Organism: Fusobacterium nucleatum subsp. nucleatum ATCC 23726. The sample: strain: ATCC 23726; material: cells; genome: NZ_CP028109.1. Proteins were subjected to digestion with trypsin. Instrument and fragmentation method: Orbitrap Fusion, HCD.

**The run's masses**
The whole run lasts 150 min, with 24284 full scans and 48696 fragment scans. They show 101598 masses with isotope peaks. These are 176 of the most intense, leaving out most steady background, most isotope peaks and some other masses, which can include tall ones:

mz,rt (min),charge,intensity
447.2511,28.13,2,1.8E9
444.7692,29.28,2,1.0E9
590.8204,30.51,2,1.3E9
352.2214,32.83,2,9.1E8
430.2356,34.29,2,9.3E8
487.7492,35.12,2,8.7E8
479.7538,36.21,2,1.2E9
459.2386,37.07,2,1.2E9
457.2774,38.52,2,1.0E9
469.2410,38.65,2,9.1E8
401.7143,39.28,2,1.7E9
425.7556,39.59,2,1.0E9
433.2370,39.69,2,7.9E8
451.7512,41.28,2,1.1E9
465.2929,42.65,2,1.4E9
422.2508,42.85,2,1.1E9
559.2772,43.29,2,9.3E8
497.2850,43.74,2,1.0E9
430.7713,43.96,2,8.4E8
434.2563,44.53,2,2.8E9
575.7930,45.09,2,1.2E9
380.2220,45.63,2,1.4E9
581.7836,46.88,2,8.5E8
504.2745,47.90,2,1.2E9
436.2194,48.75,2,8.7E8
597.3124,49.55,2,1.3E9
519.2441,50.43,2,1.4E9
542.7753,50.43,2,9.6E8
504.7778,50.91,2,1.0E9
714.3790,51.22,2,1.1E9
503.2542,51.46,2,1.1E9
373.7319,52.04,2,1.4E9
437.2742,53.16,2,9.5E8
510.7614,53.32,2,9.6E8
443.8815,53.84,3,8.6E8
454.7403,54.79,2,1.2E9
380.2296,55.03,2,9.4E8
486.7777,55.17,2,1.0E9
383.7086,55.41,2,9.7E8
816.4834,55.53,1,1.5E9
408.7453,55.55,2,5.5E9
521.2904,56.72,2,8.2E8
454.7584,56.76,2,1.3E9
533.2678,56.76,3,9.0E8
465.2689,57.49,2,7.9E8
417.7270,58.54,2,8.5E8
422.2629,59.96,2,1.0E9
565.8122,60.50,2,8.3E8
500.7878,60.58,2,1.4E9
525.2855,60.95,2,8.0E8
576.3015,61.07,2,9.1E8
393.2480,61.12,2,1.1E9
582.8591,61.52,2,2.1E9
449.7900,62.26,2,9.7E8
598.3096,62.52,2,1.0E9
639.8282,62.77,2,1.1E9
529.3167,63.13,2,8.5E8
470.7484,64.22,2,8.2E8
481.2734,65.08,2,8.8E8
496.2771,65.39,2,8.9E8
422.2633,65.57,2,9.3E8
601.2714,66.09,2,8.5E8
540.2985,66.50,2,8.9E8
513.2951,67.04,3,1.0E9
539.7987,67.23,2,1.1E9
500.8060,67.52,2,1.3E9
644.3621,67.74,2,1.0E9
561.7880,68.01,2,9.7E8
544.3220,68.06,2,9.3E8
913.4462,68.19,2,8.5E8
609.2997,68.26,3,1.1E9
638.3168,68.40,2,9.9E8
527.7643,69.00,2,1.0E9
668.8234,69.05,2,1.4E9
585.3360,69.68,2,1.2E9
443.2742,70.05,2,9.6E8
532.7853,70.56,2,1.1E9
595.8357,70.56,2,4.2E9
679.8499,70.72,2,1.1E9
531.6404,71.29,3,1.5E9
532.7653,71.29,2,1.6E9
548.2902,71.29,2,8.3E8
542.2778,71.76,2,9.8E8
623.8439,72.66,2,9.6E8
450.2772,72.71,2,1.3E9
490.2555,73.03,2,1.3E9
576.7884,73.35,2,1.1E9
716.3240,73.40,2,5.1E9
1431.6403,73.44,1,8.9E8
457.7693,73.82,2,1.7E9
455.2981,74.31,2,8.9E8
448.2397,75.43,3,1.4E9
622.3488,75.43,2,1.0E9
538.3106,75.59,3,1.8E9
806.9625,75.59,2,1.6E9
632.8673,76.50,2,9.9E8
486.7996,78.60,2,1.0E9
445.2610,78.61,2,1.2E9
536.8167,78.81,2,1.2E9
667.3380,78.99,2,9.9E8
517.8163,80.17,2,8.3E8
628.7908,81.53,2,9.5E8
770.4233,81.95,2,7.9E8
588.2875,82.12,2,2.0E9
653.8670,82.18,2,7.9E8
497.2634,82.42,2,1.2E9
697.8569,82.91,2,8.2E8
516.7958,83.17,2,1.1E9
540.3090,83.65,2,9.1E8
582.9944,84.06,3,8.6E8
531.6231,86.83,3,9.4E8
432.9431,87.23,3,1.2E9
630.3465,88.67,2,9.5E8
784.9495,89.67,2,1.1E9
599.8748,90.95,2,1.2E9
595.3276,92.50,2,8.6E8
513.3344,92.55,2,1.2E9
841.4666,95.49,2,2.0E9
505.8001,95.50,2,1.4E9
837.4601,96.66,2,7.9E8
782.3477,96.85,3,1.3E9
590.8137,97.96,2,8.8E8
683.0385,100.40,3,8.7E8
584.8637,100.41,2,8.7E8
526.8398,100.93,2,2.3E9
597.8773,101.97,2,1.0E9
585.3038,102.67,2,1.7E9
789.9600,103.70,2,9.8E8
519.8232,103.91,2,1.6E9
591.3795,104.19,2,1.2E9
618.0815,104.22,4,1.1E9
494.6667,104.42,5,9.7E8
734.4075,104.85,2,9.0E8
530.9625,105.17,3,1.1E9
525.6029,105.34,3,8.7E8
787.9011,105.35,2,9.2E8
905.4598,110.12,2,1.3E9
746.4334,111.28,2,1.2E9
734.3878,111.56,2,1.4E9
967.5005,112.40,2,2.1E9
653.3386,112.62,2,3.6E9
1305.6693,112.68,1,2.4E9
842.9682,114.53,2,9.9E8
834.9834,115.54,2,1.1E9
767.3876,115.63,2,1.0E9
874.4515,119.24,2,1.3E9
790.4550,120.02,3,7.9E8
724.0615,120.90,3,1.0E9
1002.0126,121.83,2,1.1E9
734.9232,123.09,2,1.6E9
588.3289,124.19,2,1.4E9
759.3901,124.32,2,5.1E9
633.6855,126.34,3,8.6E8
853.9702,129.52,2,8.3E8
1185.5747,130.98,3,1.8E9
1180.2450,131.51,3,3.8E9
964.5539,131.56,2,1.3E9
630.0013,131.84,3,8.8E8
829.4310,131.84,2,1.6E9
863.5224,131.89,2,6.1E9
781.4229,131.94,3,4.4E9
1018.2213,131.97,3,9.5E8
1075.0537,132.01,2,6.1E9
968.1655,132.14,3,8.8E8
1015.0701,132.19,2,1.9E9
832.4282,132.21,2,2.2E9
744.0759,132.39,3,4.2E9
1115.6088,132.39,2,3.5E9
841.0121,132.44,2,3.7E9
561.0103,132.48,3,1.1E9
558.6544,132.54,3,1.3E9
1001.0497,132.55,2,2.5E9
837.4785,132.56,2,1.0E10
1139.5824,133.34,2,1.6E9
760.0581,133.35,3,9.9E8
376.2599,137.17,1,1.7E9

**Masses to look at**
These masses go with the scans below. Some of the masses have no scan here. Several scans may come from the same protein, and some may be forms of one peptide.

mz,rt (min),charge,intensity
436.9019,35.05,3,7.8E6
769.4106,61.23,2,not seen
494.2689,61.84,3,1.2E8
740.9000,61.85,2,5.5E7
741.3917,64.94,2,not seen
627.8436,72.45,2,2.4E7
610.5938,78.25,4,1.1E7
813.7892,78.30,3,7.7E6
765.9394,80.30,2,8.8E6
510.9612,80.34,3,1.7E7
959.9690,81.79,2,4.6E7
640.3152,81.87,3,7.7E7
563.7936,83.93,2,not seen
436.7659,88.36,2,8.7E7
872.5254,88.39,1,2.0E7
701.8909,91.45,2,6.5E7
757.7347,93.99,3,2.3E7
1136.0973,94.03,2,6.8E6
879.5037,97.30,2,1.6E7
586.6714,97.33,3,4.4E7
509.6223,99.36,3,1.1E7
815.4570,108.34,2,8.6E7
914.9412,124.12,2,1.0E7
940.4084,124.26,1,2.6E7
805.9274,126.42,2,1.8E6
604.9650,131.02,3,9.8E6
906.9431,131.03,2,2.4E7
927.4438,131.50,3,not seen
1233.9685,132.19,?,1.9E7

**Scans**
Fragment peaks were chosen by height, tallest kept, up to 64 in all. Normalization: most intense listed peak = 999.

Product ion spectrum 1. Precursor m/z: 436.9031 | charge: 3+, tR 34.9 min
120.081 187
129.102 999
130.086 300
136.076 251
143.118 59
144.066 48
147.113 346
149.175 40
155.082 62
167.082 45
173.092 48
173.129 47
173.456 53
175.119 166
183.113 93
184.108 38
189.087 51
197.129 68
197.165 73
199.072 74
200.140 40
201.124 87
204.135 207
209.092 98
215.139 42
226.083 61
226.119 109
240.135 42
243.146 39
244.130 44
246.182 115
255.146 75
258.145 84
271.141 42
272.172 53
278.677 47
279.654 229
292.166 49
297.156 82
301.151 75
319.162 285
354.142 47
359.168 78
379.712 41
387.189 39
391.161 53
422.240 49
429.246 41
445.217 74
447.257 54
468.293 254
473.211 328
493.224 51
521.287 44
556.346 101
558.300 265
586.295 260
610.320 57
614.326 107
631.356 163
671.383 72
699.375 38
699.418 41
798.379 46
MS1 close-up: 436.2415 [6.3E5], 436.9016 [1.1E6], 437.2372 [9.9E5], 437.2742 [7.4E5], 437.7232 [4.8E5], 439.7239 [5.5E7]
Suggested sequence: SDRNLIYKN(+0.98)GK
Certainty: 0.99
Peak labels:
  147.113 y1
  204.135 y2
  319.162 y3
  447.257 y4
  610.320 y5
  359.168 b3
  473.211 b4
  586.295 b5
  699.375 b6
  129.102 y1-H2O
  130.086 y1-NH3
  301.151 y3-H2O
  429.246 y4-H2O
  445.217 a4
  558.300 a5
  671.383 a6
  136.076 imm. Y

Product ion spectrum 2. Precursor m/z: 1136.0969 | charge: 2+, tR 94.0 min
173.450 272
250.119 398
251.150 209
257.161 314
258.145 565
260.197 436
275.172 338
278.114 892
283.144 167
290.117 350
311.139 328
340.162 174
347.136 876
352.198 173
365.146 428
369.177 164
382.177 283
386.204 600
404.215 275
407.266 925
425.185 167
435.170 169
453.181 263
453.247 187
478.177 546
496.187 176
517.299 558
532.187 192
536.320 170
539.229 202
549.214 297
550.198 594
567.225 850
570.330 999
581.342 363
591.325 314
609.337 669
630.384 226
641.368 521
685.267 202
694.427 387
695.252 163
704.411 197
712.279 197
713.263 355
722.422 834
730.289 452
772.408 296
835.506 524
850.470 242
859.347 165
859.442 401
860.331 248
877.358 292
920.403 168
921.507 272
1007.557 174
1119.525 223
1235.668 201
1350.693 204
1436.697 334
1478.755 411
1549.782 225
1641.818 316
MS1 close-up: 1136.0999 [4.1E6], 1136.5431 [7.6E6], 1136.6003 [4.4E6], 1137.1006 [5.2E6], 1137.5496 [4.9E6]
Suggested sequence: IGVTTHLIGDEVDAGYIIEQK
Certainty: 0.99
Peak labels:
  275.172 y2
  404.215 y3
  517.299 y4
  630.384 y5
  850.470 y7
  921.507 y8
  1436.697 y13
  1549.782 y14
  609.337 b6
  722.422 b7
  835.506 b8
  1007.557 b10
  1235.668 b12
  1350.693 b13
  1478.755 b15
  1641.818 b16
  257.161 y2-H2O
  258.145 y2-NH3
  386.204 y3-H2O
  591.325 b6-H2O
  704.411 b7-H2O
  581.342 a6
  694.427 a7
  340.162 int TTH
  352.198 int THL
  453.247 int TTHL

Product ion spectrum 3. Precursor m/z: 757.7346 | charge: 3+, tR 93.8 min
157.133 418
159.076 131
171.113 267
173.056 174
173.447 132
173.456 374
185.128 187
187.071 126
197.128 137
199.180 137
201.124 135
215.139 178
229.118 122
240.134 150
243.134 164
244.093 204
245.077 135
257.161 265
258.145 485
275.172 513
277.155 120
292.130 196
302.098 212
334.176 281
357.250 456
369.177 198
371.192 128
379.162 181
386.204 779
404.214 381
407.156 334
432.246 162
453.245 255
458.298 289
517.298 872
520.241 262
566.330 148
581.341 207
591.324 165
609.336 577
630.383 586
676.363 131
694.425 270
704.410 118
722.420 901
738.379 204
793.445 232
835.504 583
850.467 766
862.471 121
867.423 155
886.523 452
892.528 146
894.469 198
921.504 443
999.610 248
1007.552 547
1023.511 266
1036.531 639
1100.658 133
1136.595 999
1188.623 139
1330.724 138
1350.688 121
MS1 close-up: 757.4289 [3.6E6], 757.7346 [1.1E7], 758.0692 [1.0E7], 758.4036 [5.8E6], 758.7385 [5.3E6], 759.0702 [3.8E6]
The same neutral mass as scan 2, at another charge and at about the same time. The peaks in common include that scan's b10, b13, y2, y3, y4, y5, y7 and y8.
Suggested sequence: IGVTTHLIGDEVDAGYIIEQK
Certainty: 0.99
Peak labels:
  275.172 y2
  404.214 y3
  517.298 y4
  630.383 y5
  793.445 y6
  850.467 y7
  921.504 y8
  1036.531 y9
  171.113 b2
  609.336 b6
  722.420 b7
  835.504 b8
  892.528 b9
  1007.552 b10
  1136.595 b11
  1350.688 b13
  257.161 y2-H2O
  258.145 y2-NH3
  386.204 y3-H2O
  591.324 b6-H2O
  704.410 b7-H2O
  581.341 a6
  694.425 a7
  159.076 int DA-CO
  173.056 int GD
  187.071 int DA
  201.124 int VT
  215.139 int IE-CO
  229.118 int EV
  243.134 int IE
  244.093 int DAG
  245.077 int DE
  277.155 int YI
  292.130 int AGY
  302.098 int GDE
  334.176 int GYI
  371.192 int IEQ
  407.156 int DAGY
  453.245 int TTHL
Apparently also in the isolation window: ALDNTIDLTVTPLK [z=2] - b2 185.128, y3 357.250, y4 458.298, y8 886.523, y9 999.610, y10 1100.658

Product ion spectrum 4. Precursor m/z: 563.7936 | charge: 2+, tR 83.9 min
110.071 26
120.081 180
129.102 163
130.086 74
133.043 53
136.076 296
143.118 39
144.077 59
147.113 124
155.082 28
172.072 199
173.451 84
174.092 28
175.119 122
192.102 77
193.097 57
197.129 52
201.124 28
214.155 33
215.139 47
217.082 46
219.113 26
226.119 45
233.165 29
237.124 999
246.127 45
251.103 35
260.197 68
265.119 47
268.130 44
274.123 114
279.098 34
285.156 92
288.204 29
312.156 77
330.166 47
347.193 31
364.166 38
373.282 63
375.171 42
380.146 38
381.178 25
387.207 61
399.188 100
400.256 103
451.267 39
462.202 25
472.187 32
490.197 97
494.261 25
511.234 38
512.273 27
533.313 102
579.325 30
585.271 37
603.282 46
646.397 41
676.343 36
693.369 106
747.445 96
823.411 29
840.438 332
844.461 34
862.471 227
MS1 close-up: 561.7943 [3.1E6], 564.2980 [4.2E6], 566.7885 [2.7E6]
Suggested sequence: TYDTLC(+57.02)LLK
Certainty: 0.99
Peak labels:
  147.113 y1
  260.197 y2
  373.282 y3
  533.313 y4
  646.397 y5
  747.445 y6
  862.471 y7
  265.119 b2
  380.146 b3
  129.102 y1-H2O
  130.086 y1-NH3
  844.461 y7-H2O
  237.124 a2
  197.129 int TL-H2O
  215.139 int TL
  217.082 int DT
  246.127 int LC(+57.02)-CO
  251.103 int YD-CO
  274.123 int LC(+57.02)
  279.098 int YD
  312.156 int DTL-H2O
  330.166 int DTL
  375.171 int TLC(+57.02)
  387.207 int LC(+57.02)L
  490.197 int DTLC(+57.02)
  133.043 imm. C(cam)
  136.076 imm. Y

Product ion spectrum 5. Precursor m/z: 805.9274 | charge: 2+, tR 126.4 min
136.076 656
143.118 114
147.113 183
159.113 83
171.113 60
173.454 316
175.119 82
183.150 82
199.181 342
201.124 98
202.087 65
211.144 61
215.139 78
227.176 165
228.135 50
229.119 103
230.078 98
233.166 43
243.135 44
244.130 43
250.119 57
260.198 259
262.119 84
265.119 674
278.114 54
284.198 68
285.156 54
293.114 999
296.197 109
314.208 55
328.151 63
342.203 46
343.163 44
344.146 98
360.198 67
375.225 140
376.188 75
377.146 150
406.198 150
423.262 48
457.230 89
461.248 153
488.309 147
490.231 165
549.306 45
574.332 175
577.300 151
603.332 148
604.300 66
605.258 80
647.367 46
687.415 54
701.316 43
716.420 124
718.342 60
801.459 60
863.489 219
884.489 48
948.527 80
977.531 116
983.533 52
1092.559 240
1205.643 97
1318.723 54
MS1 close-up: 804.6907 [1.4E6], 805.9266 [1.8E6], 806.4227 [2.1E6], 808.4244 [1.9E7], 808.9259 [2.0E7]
Suggested sequence: YELIDNFLDIDLK
Certainty: 0.90
Peak labels:
  147.113 y1
  260.198 y2
  375.225 y3
  488.309 y4
  603.332 y5
  716.420 y6
  863.489 y7
  977.531 y8
  1092.559 y9
  1205.643 y10
  1318.723 y11
  293.114 b2
  406.198 b3
  265.119 a2
  199.181 int LI-CO
  201.124 int ID-CO
  215.139 int EL-CO
  227.176 int LI
  229.119 int ID
  230.078 int DN
  243.135 int EL
  262.119 int NF
  342.203 int LID
  343.163 int IDN
  344.146 int DID
  376.188 int FLD
  377.146 int DNF
  457.230 int LDID
  490.231 int IDNF
  136.076 imm. Y

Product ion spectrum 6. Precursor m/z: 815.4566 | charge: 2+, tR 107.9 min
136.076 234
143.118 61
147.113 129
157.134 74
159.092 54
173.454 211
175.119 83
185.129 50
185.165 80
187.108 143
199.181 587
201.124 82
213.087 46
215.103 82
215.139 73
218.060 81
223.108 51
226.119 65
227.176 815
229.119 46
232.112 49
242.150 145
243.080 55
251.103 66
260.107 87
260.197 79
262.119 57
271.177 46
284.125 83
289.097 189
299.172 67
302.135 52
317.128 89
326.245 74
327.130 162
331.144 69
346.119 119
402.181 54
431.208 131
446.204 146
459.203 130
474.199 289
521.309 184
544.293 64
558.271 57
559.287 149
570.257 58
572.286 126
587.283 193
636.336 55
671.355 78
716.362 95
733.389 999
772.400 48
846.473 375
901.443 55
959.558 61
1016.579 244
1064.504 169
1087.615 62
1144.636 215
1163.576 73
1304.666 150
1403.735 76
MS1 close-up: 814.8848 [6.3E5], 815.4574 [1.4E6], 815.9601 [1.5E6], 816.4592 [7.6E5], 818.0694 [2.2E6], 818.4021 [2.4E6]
Suggested sequence: ILVC(+57.02)GAGILPDNFIK
Certainty: 0.99
Peak labels:
  147.113 y1
  260.197 y2
  521.309 y4
  636.336 y5
  733.389 y6
  846.473 y7
  959.558 y8
  1016.579 y9
  1087.615 y10
  1144.636 y11
  1304.666 y12
  1403.735 y13
  227.176 b2
  326.245 b3
  671.355 b7
  716.362 y6-NH3
  199.181 a2
  213.087 int PD
  218.060 int C(+57.02)G
  232.112 int VC(+57.02)-CO
  242.150 int AGI
  260.107 int VC(+57.02)
  262.119 int NF
  289.097 int C(+57.02)GA
  299.172 int GAGI
  317.128 int VC(+57.02)G
  327.130 int PDN
  346.119 int C(+57.02)GAG
  474.199 int PDNF
  587.283 int PDNFI

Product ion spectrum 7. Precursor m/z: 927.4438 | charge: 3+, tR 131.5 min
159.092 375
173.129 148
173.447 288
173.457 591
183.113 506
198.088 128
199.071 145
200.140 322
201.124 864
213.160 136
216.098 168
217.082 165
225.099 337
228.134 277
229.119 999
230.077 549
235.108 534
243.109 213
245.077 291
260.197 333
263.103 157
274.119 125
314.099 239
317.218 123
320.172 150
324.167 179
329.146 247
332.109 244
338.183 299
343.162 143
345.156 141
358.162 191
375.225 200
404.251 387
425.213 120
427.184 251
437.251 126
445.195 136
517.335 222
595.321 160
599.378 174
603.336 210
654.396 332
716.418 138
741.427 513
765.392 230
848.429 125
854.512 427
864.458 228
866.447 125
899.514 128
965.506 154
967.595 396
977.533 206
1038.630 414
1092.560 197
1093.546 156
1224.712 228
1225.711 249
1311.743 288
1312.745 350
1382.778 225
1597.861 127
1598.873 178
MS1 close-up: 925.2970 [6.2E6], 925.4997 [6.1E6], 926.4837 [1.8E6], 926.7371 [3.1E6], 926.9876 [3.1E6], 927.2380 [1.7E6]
Against scan 5, this peptide measures about 1169.47 Da heavier. The peaks in common include scan 5's y2, y3, y5, y6, y8 and y9.
Suggested sequence: DFC(+57.02)NNLDYKYELIDNFLDIDLK
Certainty: 0.90
Peak labels:
  260.197 y2
  375.225 y3
  603.336 y5
  716.418 y6
  977.533 y8
  1092.560 y9
  263.103 b2
  235.108 a2

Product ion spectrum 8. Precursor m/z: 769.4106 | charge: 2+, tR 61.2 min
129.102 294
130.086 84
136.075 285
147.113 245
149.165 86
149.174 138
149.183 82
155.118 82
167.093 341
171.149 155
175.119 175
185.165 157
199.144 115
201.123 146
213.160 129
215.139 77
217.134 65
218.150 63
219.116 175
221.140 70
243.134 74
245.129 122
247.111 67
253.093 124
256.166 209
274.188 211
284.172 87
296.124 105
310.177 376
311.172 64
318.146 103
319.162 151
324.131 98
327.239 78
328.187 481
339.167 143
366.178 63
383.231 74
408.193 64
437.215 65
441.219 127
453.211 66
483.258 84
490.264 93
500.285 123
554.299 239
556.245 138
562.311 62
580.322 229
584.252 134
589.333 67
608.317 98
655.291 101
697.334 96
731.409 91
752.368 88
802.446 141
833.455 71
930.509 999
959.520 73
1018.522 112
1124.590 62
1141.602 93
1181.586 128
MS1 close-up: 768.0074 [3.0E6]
Suggested sequence: VINSH(+57.02)PGYIPEVR
Certainty: 0.90
Peak labels:
  175.119 y1
  274.188 y2
  500.285 y4
  833.455 y7
  930.509 y8
  1124.590 y9
  213.160 b2
  608.317 b5
  483.258 y4-NH3
  310.177 b3-NH3
  185.165 a2
  580.322 a5
  318.146 int PGY
  136.075 imm. Y

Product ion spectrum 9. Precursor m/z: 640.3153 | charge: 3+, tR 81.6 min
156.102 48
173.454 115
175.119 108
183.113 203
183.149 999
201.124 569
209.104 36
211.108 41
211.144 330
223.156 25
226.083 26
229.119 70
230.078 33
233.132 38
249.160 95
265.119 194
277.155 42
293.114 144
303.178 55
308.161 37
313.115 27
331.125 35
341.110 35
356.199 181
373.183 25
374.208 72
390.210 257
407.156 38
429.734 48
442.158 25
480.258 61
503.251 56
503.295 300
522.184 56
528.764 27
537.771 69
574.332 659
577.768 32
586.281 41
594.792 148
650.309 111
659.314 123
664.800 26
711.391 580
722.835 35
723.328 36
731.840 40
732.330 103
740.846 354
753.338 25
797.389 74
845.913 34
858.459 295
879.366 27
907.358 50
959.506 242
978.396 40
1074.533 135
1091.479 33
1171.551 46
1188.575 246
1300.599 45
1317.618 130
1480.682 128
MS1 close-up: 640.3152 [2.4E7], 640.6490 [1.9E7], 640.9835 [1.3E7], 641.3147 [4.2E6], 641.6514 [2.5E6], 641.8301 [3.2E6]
Suggested sequence: EVPIYENDTFHALSQR
Certainty: 0.99
Peak labels:
  175.119 y1
  303.178 y2
  390.210 y3
  503.295 y4
  574.332 y5
  711.391 y6
  356.199 y6²⁺
  858.459 y7
  429.734 y7²⁺
  959.506 y8
  480.258 y8²⁺
  1074.533 y9
  537.771 y9²⁺
  1188.575 y10
  594.792 y10²⁺
  1317.618 y11
  659.314 y11²⁺
  1480.682 y12
  740.846 y12²⁺
  797.389 y13²⁺
  845.913 y14²⁺
  229.119 b2
  373.183 y3-NH3
  528.764 y9-H2O²⁺
  1171.551 y10-NH3
  586.281 y10-NH3²⁺
  1300.599 y11-NH3
  650.309 y11-H2O²⁺
  731.840 y12-H2O²⁺
  732.330 y12-NH3²⁺
  211.108 b2-H2O
  308.161 b3-H2O
  664.800 b11-NH3²⁺
  201.124 a2
  183.149 int PI-CO
  209.104 int HA
  211.144 int PI
  230.078 int ND
  249.160 int IY-CO
  265.119 int YE-CO
  277.155 int IY
  293.114 int YE
  313.115 int NDT-H2O
  331.125 int NDT
  374.208 int PIY
  407.156 int YEN
  503.251 int PIYE
  522.184 int YEND

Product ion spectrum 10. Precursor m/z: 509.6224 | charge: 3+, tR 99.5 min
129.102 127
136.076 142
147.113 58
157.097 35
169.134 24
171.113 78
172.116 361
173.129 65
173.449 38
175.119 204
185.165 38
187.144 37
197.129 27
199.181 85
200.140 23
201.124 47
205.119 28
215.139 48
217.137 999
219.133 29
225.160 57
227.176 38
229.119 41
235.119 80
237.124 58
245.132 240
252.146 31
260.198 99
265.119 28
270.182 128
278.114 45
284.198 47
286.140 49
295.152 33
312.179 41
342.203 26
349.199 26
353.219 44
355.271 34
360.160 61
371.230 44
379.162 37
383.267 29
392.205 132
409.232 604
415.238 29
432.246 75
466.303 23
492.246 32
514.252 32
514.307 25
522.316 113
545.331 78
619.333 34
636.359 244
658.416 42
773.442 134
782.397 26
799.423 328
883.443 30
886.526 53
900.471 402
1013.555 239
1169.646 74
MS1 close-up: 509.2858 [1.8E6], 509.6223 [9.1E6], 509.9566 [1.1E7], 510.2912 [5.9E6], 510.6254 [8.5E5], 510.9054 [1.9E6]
Suggested sequence: MLIGVLTYNIPHR
Certainty: 0.99
Peak labels:
  175.119 y1
  312.179 y2
  409.232 y3
  205.119 y3²⁺
  522.316 y4
  636.359 y5
  799.423 y6
  900.471 y7
  1013.555 y8
  1169.646 y10
  245.132 b2
  415.238 b4
  514.307 b5
  295.152 y2-NH3
  392.205 y3-NH3
  619.333 y5-NH3
  782.397 y6-NH3
  883.443 y7-NH3
  217.137 a2
  129.102 int GV-CO
  157.097 int GV
  171.113 int IG
  187.144 int LT-CO
  197.129 int LT-H2O
  199.181 int LI-CO
  215.139 int LT
  227.176 int LI
  235.119 int PH
  237.124 int TY-CO
  265.119 int TY
  270.182 int IGV
  278.114 int YN
  284.198 int LIG
  371.230 int GVLT
  379.162 int TYN
  383.267 int LIGV
  492.246 int LTYN
  136.076 imm. Y
Apparently also in the isolation window: MLDIIGDLK [z=2] - y1 147.113, y2 260.198, b3 360.160, y4 432.246, y5 545.331, y6 658.416, y7 773.442, y8 886.526

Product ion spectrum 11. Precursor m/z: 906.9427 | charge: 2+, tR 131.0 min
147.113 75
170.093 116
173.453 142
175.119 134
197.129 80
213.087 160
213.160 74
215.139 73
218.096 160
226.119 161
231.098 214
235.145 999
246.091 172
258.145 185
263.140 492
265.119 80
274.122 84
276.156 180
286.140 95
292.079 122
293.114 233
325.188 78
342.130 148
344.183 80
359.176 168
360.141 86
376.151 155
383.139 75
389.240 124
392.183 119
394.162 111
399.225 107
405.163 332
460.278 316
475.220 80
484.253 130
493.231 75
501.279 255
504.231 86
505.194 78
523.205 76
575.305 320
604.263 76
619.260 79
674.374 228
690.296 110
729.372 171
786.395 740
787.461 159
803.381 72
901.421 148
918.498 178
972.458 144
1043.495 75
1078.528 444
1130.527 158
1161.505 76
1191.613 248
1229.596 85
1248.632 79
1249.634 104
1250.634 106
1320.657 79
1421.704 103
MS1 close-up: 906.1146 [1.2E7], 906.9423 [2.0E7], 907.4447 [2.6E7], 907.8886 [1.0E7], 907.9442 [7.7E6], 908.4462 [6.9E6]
Suggested sequence: VYETEIC(+57.02)MLVDAIEK
Certainty: 0.99
Peak labels:
  147.113 y1
  276.156 y2
  389.240 y3
  460.278 y4
  575.305 y5
  674.374 y6
  787.461 y7
  918.498 y8
  1078.528 y9
  1191.613 y10
  1320.657 y11
  1421.704 y12
  263.140 b2
  392.183 b3
  493.231 b4
  258.145 y2-H2O
  475.220 b4-H2O
  604.263 b5-H2O
  235.145 a2
  213.087 int ET-H2O
  213.160 int LV
  231.098 int ET
  265.119 int YE-CO
  274.122 int IC(+57.02)
  286.140 int VDA
  292.079 int C(+57.02)M
  293.114 int YE
  342.130 int ETE-H2O
  344.183 int TEI
  360.141 int ETE
  376.151 int YET-H2O
  394.162 int YET
  399.225 int LVDA
  405.163 int IC(+57.02)M
  504.231 int C(+57.02)MLV
  523.205 int YETE

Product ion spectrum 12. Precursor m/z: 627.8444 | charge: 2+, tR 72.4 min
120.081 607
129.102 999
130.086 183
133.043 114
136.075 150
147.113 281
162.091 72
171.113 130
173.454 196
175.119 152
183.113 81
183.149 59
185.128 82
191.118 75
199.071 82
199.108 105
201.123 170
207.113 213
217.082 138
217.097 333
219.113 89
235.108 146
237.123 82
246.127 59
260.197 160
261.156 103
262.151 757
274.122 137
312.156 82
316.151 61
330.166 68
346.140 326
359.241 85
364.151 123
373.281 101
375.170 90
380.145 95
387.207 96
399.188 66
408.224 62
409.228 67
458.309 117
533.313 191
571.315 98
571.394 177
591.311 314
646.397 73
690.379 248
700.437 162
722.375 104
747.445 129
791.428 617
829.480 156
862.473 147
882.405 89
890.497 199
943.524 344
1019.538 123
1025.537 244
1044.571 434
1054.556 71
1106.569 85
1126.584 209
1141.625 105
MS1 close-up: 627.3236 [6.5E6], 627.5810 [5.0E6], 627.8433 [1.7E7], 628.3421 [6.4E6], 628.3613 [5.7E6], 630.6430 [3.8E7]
Against scan 4, this peptide measures about 128.10 Da heavier. Recurring here: scan 4's y1, y2, y3, y4, y5, y6 and y7.
Suggested sequence: KTYDTLC(+57.02)LLK
Certainty: 0.99
Peak labels:
  147.113 y1
  260.197 y2
  373.281 y3
  533.313 y4
  646.397 y5
  747.445 y6
  862.473 y7
  1025.537 y8
  1126.584 y9
  722.375 b6
  882.405 b7
  129.102 y1-H2O
  130.086 y1-NH3
  133.043 imm. C(cam)
  136.075 imm. Y
Apparently also in the isolation window: FSEVTVTLDSR [z=2] - y1 175.119, b2 235.108, y2 262.151, b3 364.151, y5 591.311, y6 690.379, y7 791.428, y8 890.497, y9 1019.538, y10 1106.569

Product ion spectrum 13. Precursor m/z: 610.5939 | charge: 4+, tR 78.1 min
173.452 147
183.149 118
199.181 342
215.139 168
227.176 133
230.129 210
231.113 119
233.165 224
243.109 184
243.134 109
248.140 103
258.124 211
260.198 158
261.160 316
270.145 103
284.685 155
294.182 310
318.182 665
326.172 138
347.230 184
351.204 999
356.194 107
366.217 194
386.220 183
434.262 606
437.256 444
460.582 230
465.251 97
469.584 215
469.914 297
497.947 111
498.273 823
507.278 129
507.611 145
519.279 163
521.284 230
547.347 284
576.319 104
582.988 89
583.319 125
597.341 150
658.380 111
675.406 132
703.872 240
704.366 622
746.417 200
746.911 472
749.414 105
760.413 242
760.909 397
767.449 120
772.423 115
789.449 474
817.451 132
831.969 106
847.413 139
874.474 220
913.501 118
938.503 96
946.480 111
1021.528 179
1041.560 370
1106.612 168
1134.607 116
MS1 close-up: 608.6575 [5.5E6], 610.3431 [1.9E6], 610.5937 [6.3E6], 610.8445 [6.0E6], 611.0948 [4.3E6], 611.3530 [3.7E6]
Suggested sequence: QFKPLYEHRPQLINQISSIK
Certainty: 0.90
Peak labels:
  260.198 y2
  347.230 y3
  434.262 y4
  547.347 y5
  675.406 y6
  789.449 y7
  767.449 y13²⁺
  831.969 y14²⁺
  913.501 y15²⁺
  658.380 y6-NH3
  772.423 y7-NH3
  258.124 b2-H2O
  386.220 b3-H2O
  597.341 b5-NH3
  703.872 b11-H2O²⁺
  704.366 b11-NH3²⁺
  760.909 b12-NH3²⁺
  817.451 b13-NH3²⁺
  874.474 b14-NH3²⁺
  938.503 b15-NH3²⁺
  248.140 a2
  356.194 int INQ
  519.279 int HRPQ

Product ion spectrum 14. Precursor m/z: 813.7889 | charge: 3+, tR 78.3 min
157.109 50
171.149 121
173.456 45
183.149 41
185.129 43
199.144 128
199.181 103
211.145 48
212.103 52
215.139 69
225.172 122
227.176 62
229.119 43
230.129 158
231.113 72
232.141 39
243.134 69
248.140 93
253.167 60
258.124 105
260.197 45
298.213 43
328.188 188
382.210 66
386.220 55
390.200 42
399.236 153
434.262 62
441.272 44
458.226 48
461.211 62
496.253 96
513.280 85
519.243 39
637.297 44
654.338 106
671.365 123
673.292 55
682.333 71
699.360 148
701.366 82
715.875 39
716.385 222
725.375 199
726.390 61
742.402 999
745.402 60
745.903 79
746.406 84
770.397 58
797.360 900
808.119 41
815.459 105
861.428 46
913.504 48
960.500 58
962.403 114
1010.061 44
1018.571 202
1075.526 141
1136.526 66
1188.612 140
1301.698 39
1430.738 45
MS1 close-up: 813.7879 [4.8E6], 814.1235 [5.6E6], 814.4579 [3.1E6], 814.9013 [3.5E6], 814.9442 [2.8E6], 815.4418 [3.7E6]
The same neutral mass as scan 13, at another charge and at about the same time. Recurring here: scan 13's y2, y4 and y15²⁺.
Suggested sequence: QFKPLYEHRPQLINQISSIK
Certainty: 0.60
Peak labels:
  260.197 y2
  434.262 y4
  913.504 y15²⁺
  1018.571 y17²⁺
  1010.061 y17-NH3²⁺
  258.124 b2-H2O
  386.220 b3-H2O
  248.140 a2
  808.119 parent-NH3³⁺

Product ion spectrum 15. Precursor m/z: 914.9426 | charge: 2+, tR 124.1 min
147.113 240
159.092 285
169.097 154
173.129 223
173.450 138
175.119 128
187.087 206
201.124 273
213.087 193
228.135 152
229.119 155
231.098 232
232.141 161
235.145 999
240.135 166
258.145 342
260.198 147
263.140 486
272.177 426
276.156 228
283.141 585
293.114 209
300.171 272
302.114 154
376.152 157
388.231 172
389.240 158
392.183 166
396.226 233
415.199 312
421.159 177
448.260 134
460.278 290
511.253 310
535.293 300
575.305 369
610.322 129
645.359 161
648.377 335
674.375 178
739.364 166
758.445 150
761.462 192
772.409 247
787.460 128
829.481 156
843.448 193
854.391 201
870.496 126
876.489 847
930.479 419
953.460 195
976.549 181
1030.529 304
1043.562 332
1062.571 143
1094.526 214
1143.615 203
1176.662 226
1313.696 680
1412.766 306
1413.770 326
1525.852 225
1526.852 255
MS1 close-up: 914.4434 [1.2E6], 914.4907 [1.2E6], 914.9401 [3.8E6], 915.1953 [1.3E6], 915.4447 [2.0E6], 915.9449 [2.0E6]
Relative to scan 11, the neutral mass is about 16.00 Da heavier. Recurring here: that scan's b3, y1, y2, y3, y4, y5, y6 and y7. Moved by the same mass: that scan's y9 to 1094.526.
Suggested sequence: VYETEIC(+57.02)M(+15.99)LVDAIEK
Certainty: 0.99
Peak labels:
  147.113 y1
  276.156 y2
  389.240 y3
  460.278 y4
  575.305 y5
  674.375 y6
  787.460 y7
  1094.526 y9
  263.140 b2
  392.183 b3
  258.145 y2-H2O
  870.496 y8-CH4SO
  1030.529 y9-CH4SO
  1143.615 y10-CH4SO
  235.145 a2
  421.159 int IC(+57.02)M(+15.99)

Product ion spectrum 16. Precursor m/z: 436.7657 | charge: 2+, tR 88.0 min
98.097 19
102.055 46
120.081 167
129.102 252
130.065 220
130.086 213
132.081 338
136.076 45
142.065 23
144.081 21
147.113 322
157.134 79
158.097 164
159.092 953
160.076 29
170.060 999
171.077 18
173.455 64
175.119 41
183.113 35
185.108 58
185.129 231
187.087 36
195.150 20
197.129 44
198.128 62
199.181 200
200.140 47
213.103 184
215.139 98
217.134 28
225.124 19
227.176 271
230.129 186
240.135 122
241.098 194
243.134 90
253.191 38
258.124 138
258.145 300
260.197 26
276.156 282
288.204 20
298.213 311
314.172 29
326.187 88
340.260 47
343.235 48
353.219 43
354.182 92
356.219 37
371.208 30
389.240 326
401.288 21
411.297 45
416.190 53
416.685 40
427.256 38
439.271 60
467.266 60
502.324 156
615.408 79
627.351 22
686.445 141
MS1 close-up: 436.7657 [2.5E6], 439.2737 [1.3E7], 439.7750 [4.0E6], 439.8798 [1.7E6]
Suggested sequence: WAIILEK
Certainty: 0.99
Peak labels:
  147.113 y1
  276.156 y2
  389.240 y3
  502.324 y4
  615.408 y5
  686.445 y6
  258.124 b2
  371.208 b3
  129.102 y1-H2O
  130.086 y1-NH3
  258.145 y2-H2O
  230.129 a2
  298.213 int AII
  340.260 int IIL
  356.219 int ILE
  411.297 int AIIL
  102.055 imm. E
  159.092 imm. W

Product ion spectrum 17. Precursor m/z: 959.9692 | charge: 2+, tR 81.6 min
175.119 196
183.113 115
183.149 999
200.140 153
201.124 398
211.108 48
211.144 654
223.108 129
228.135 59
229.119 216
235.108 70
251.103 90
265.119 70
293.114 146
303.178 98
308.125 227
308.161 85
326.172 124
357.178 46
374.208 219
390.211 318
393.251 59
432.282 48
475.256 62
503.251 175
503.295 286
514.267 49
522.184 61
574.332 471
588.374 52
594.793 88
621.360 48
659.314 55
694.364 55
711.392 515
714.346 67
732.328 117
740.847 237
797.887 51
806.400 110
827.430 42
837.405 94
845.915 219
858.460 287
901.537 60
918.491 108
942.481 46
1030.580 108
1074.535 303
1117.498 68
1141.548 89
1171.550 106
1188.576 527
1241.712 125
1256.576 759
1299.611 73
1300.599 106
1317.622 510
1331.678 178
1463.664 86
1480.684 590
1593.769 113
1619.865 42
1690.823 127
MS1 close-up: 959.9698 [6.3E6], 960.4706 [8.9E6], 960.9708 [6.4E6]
The same neutral mass as scan 9, at another charge and at about the same time. Shared peaks include scan 9's y9, y10, y10²⁺, y11, y11²⁺, y12, y12²⁺ and y14²⁺.
Suggested sequence: EVPIYENDTFHALSQR
Certainty: 0.99
Peak labels:
  175.119 y1
  303.178 y2
  390.211 y3
  503.295 y4
  574.332 y5
  711.392 y6
  858.460 y7
  1074.535 y9
  1188.576 y10
  594.793 y10²⁺
  1317.622 y11
  659.314 y11²⁺
  1480.684 y12
  740.847 y12²⁺
  1593.769 y13
  1690.823 y14
  845.915 y14²⁺
  229.119 b2
  326.172 b3
  694.364 y6-NH3
  942.481 y8-NH3
  1171.550 y10-NH3
  1299.611 y11-H2O
  1300.599 y11-NH3
  1463.664 y12-NH3
  732.328 y12-NH3²⁺
  837.405 y14-NH3²⁺
  211.108 b2-H2O
  308.161 b3-H2O
  201.124 a2
  183.149 int PI-CO
  211.144 int PI
  265.119 int YE-CO
  293.114 int YE
  374.208 int PIY
  503.251 int PIYE
  522.184 int YEND

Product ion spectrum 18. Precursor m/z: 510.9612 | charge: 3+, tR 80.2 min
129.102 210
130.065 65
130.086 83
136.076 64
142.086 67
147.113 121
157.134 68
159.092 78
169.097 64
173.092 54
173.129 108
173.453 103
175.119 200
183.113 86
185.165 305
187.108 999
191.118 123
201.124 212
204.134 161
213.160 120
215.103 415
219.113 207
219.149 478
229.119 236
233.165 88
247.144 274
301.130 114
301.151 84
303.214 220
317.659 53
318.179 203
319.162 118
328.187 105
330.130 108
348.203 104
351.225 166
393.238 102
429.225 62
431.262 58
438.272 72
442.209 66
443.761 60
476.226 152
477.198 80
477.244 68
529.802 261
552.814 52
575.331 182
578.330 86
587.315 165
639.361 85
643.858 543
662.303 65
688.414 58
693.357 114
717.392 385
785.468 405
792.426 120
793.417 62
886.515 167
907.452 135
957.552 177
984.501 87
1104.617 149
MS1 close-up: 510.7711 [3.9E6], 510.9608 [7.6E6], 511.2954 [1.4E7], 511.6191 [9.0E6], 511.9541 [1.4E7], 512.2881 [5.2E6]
Suggested sequence: DVIVFATPLHYKK
Certainty: 0.99
Peak labels:
  147.113 y1
  438.272 y3
  575.331 y4
  688.414 y5
  785.468 y6
  393.238 y6²⁺
  886.515 y7
  443.761 y7²⁺
  957.552 y8
  1104.617 y9
  552.814 y9²⁺
  215.103 b2
  328.187 b3
  129.102 y1-H2O
  130.086 y1-NH3
  187.108 a2
  318.179 int VFA
  348.203 int PLH
  429.225 int HYK
  431.262 int IVFA
  639.361 int PLHYK
  136.076 imm. Y

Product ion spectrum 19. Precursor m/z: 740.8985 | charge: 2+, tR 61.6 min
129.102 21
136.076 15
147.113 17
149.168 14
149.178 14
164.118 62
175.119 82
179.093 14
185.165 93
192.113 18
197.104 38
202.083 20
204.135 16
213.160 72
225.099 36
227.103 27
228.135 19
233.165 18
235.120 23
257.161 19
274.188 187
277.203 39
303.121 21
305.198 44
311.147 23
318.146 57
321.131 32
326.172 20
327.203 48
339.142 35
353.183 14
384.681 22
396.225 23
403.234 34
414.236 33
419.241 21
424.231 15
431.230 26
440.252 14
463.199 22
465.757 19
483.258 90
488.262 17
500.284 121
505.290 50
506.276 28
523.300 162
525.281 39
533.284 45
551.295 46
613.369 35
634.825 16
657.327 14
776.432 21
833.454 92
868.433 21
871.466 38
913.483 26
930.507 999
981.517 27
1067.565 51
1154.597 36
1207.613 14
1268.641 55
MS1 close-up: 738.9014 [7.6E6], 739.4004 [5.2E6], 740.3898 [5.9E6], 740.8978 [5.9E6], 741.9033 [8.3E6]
Compared with scan 8, the neutral mass is about 57.02 Da lighter. Recurring here: scan 8's b2, y1, y2, y4, y7 and y8. Shifted by that mass: scan 8's b5 to 551.295, y9 to 1067.565.
Suggested sequence: VINSHPGYIPEVR
Certainty: 0.99
Peak labels:
  175.119 y1
  274.188 y2
  403.234 y3
  500.284 y4
  613.369 y5
  776.432 y6
  833.454 y7
  930.507 y8
  465.757 y8²⁺
  1067.565 y9
  1154.597 y10
  1268.641 y11
  634.825 y11²⁺
  213.160 b2
  327.203 b3
  414.236 b4
  551.295 b5
  868.433 b8
  981.517 b9
  1207.613 b11
  257.161 y2-NH3
  483.258 y4-NH3
  913.483 y8-NH3
  525.281 y9-H2O²⁺
  396.225 b4-H2O
  533.284 b5-H2O
  185.165 a2
  523.300 a5
  197.104 int SH-CO
  202.083 int NS
  225.099 int SH
  227.103 int PE
  228.135 int IN
  235.120 int HP
  318.146 int PGY
  321.131 int NSH-H2O
  326.172 int PEV
  339.142 int NSH
  431.230 int PGYI
  657.327 int PGYIPE
  136.076 imm. Y

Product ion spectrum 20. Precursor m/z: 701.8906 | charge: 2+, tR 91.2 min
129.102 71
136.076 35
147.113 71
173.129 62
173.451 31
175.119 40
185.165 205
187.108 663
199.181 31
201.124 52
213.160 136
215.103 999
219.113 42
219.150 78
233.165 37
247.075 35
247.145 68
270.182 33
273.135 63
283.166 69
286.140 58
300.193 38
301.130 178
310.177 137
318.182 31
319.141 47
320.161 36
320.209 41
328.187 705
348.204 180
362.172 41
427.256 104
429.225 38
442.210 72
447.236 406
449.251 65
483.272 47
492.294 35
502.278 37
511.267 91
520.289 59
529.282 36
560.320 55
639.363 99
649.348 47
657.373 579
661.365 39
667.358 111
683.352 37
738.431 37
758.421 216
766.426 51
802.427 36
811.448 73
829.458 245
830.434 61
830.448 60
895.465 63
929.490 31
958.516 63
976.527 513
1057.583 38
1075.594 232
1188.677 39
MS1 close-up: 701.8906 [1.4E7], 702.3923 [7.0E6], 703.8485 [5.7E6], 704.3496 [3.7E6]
Against scan 18, the neutral mass is about 128.10 Da lighter. The peaks in common include that scan's b2, b3 and y1. Shifted by that mass: that scan's y3 to 310.177 (y2 here), y4 to 447.236 (y3 here), y5 to 560.320 (y4 here), y6 to 657.373 (y5 here), y7 to 758.421 (y6 here).
Suggested sequence: DVIVFATPLHYK
Certainty: 0.99
Peak labels:
  147.113 y1
  310.177 y2
  447.236 y3
  560.320 y4
  657.373 y5
  758.421 y6
  829.458 y7
  976.527 y8
  1075.594 y9
  1188.677 y10
  215.103 b2
  328.187 b3
  427.256 b4
  129.102 y1-H2O
  429.225 y3-H2O
  811.448 y7-H2O
  958.516 y8-H2O
  1057.583 y9-H2O
  187.108 a2
  300.193 a3
  185.165 int VI-CO
  213.160 int VI
  219.113 int FA
  219.150 int VF-CO
  247.145 int VF
  273.135 int HY-CO
  301.130 int HY
  318.182 int VFA
  320.161 int FAT
  348.204 int PLH
  449.251 int TPLH
  511.267 int PLHY
  136.076 imm. Y

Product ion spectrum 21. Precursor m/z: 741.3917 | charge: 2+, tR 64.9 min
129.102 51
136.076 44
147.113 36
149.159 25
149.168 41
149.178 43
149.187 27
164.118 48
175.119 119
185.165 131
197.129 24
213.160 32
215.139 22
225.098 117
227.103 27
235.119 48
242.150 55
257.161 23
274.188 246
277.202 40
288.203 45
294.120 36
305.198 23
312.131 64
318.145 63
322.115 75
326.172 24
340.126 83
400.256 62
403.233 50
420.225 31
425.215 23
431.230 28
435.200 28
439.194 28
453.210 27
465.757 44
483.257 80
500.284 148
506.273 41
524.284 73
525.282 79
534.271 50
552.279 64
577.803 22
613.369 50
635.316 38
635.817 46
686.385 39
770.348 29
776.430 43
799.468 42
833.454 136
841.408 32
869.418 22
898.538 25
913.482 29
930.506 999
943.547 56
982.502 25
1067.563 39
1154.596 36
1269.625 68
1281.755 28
Compared with scan 19, the neutral mass is about 0.99 Da heavier. Recurring here: scan 19's y4, y5, y6, y7, y8, y8²⁺, y9 and y10. Shifted by that mass, divided by the ion's charge: that scan's b5 to 552.279, b8 to 869.418, b9 to 982.502, y11 to 1269.625, y11²⁺ to 635.316.
Suggested sequence: VIN(+0.98)SHPGYIPEVR
Certainty: 0.99
Peak labels:
  175.119 y1
  274.188 y2
  403.233 y3
  500.284 y4
  613.369 y5
  776.430 y6
  833.454 y7
  930.506 y8
  465.757 y8²⁺
  1067.563 y9
  1154.596 y10
  577.803 y10²⁺
  1269.625 y11
  635.316 y11²⁺
  213.160 b2
  552.279 b5
  869.418 b8
  982.502 b9
  257.161 y2-NH3
  483.257 y4-NH3
  913.482 y8-NH3
  525.282 y9-H2O²⁺
  534.271 b5-H2O
  185.165 a2
  524.284 a5
  225.098 int SH
  227.103 int PE
  235.119 int HP
  318.145 int PGY
  322.115 int N(+0.98)SH-H2O
  326.172 int PEV
  340.126 int N(+0.98)SH
  431.230 int PGYI
  453.210 int IN(+0.98)SH
  136.076 imm. Y
  635.817 y11²⁺+i

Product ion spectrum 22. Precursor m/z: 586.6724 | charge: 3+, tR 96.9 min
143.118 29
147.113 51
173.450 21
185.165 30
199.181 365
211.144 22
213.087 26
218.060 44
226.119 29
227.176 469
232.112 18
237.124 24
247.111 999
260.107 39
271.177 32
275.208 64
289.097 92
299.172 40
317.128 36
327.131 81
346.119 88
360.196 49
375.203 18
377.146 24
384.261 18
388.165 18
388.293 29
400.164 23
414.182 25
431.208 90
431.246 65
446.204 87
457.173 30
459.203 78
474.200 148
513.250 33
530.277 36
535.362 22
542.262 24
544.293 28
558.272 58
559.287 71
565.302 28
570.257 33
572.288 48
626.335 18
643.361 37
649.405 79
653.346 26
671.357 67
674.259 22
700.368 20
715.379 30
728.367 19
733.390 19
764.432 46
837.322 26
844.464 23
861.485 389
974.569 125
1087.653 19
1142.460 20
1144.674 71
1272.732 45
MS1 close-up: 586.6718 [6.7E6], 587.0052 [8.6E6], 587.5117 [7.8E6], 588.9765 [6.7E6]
Compared with scan 6, this peptide measures about 128.10 Da heavier. Shared peaks include scan 6's b2, b7 and y1. Shifted by that mass: scan 6's y2 to 388.293 (y3 here), y4 to 649.405 (y5 here), y5 to 764.432 (y6 here), y6 to 861.485 (y7 here), y7 to 974.569 (y8 here).
Suggested sequence: ILVC(+57.02)GAGILPDNFIKK
Certainty: 0.99
Peak labels:
  147.113 y1
  275.208 y2
  388.293 y3
  535.362 y4
  649.405 y5
  764.432 y6
  861.485 y7
  431.246 y7²⁺
  974.569 y8
  1087.653 y9
  1144.674 y10
  1272.732 y12
  227.176 b2
  671.357 b7
  844.464 y7-NH3
  653.346 b7-H2O
  199.181 a2
  643.361 a7
  211.144 int LP
  213.087 int PD
  218.060 int C(+57.02)G
  232.112 int VC(+57.02)-CO
  260.107 int VC(+57.02)
  289.097 int C(+57.02)GA
  299.172 int GAGI
  317.128 int VC(+57.02)G
  327.131 int PDN
  346.119 int C(+57.02)GAG
  375.203 int NFI
  377.146 int DNF
  388.165 int VC(+57.02)GA
  474.200 int PDNF
  715.379 int PDNFIK

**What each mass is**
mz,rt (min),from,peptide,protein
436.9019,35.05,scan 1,SDRNLIYKN(+0.98)GK,purN
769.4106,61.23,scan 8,VINSH(+57.02)PGYIPEVR,purN
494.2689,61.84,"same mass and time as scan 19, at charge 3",VINSHPGYIPEVR,purN
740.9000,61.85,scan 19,VINSHPGYIPEVR,purN
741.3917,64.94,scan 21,VIN(+0.98)SHPGYIPEVR,purN
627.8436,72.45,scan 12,KTYDTLC(+57.02)LLK,purN
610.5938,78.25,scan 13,QFKPLYEHRPQLINQISSIK,purN
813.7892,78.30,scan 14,QFKPLYEHRPQLINQISSIK (uncertain),"purN, if the peptide is right"
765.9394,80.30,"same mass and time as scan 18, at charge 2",DVIVFATPLHYKK,purN
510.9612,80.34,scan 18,DVIVFATPLHYKK,purN
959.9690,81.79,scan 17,EVPIYENDTFHALSQR,purN
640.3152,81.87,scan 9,EVPIYENDTFHALSQR,purN
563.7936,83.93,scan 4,TYDTLC(+57.02)LLK,purN
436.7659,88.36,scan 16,WAIILEK,purN
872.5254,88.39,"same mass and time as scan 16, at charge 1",WAIILEK,purN
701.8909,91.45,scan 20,DVIVFATPLHYK,purN
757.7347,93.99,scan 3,IGVTTHLIGDEVDAGYIIEQK,purN
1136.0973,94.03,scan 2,IGVTTHLIGDEVDAGYIIEQK,purN
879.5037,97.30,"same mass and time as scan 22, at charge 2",ILVC(+57.02)GAGILPDNFIKK,purN
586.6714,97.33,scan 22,ILVC(+57.02)GAGILPDNFIKK,purN
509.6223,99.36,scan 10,MLIGVLTYNIPHR,purN
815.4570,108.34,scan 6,ILVC(+57.02)GAGILPDNFIK,purN
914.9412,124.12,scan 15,VYETEIC(+57.02)M(+15.99)LVDAIEK,purN
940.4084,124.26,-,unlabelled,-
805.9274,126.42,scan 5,YELIDNFLDIDLK,purN
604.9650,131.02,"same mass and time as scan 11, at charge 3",VYETEIC(+57.02)MLVDAIEK,purN
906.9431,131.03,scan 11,VYETEIC(+57.02)MLVDAIEK,purN
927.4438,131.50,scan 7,DFC(+57.02)NNLDYKYELIDNFLDIDLK,purN
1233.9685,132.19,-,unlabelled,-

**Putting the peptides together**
- Scans 1, 2, 3, 4, 5, 6, 7, 8, 9, 10, 11, 12, 13, 15, 16, 17, 18, 19, 20, 21 and 22: 16 peptides of phosphoribosylglycinamide formyltransferase 1 (purN, D5RFG8). These scans cover residues 1-23, 29-83, 88-103, 106-118, 125-131 and 133-195 of its 220 residues. Scan 14 may belong here too.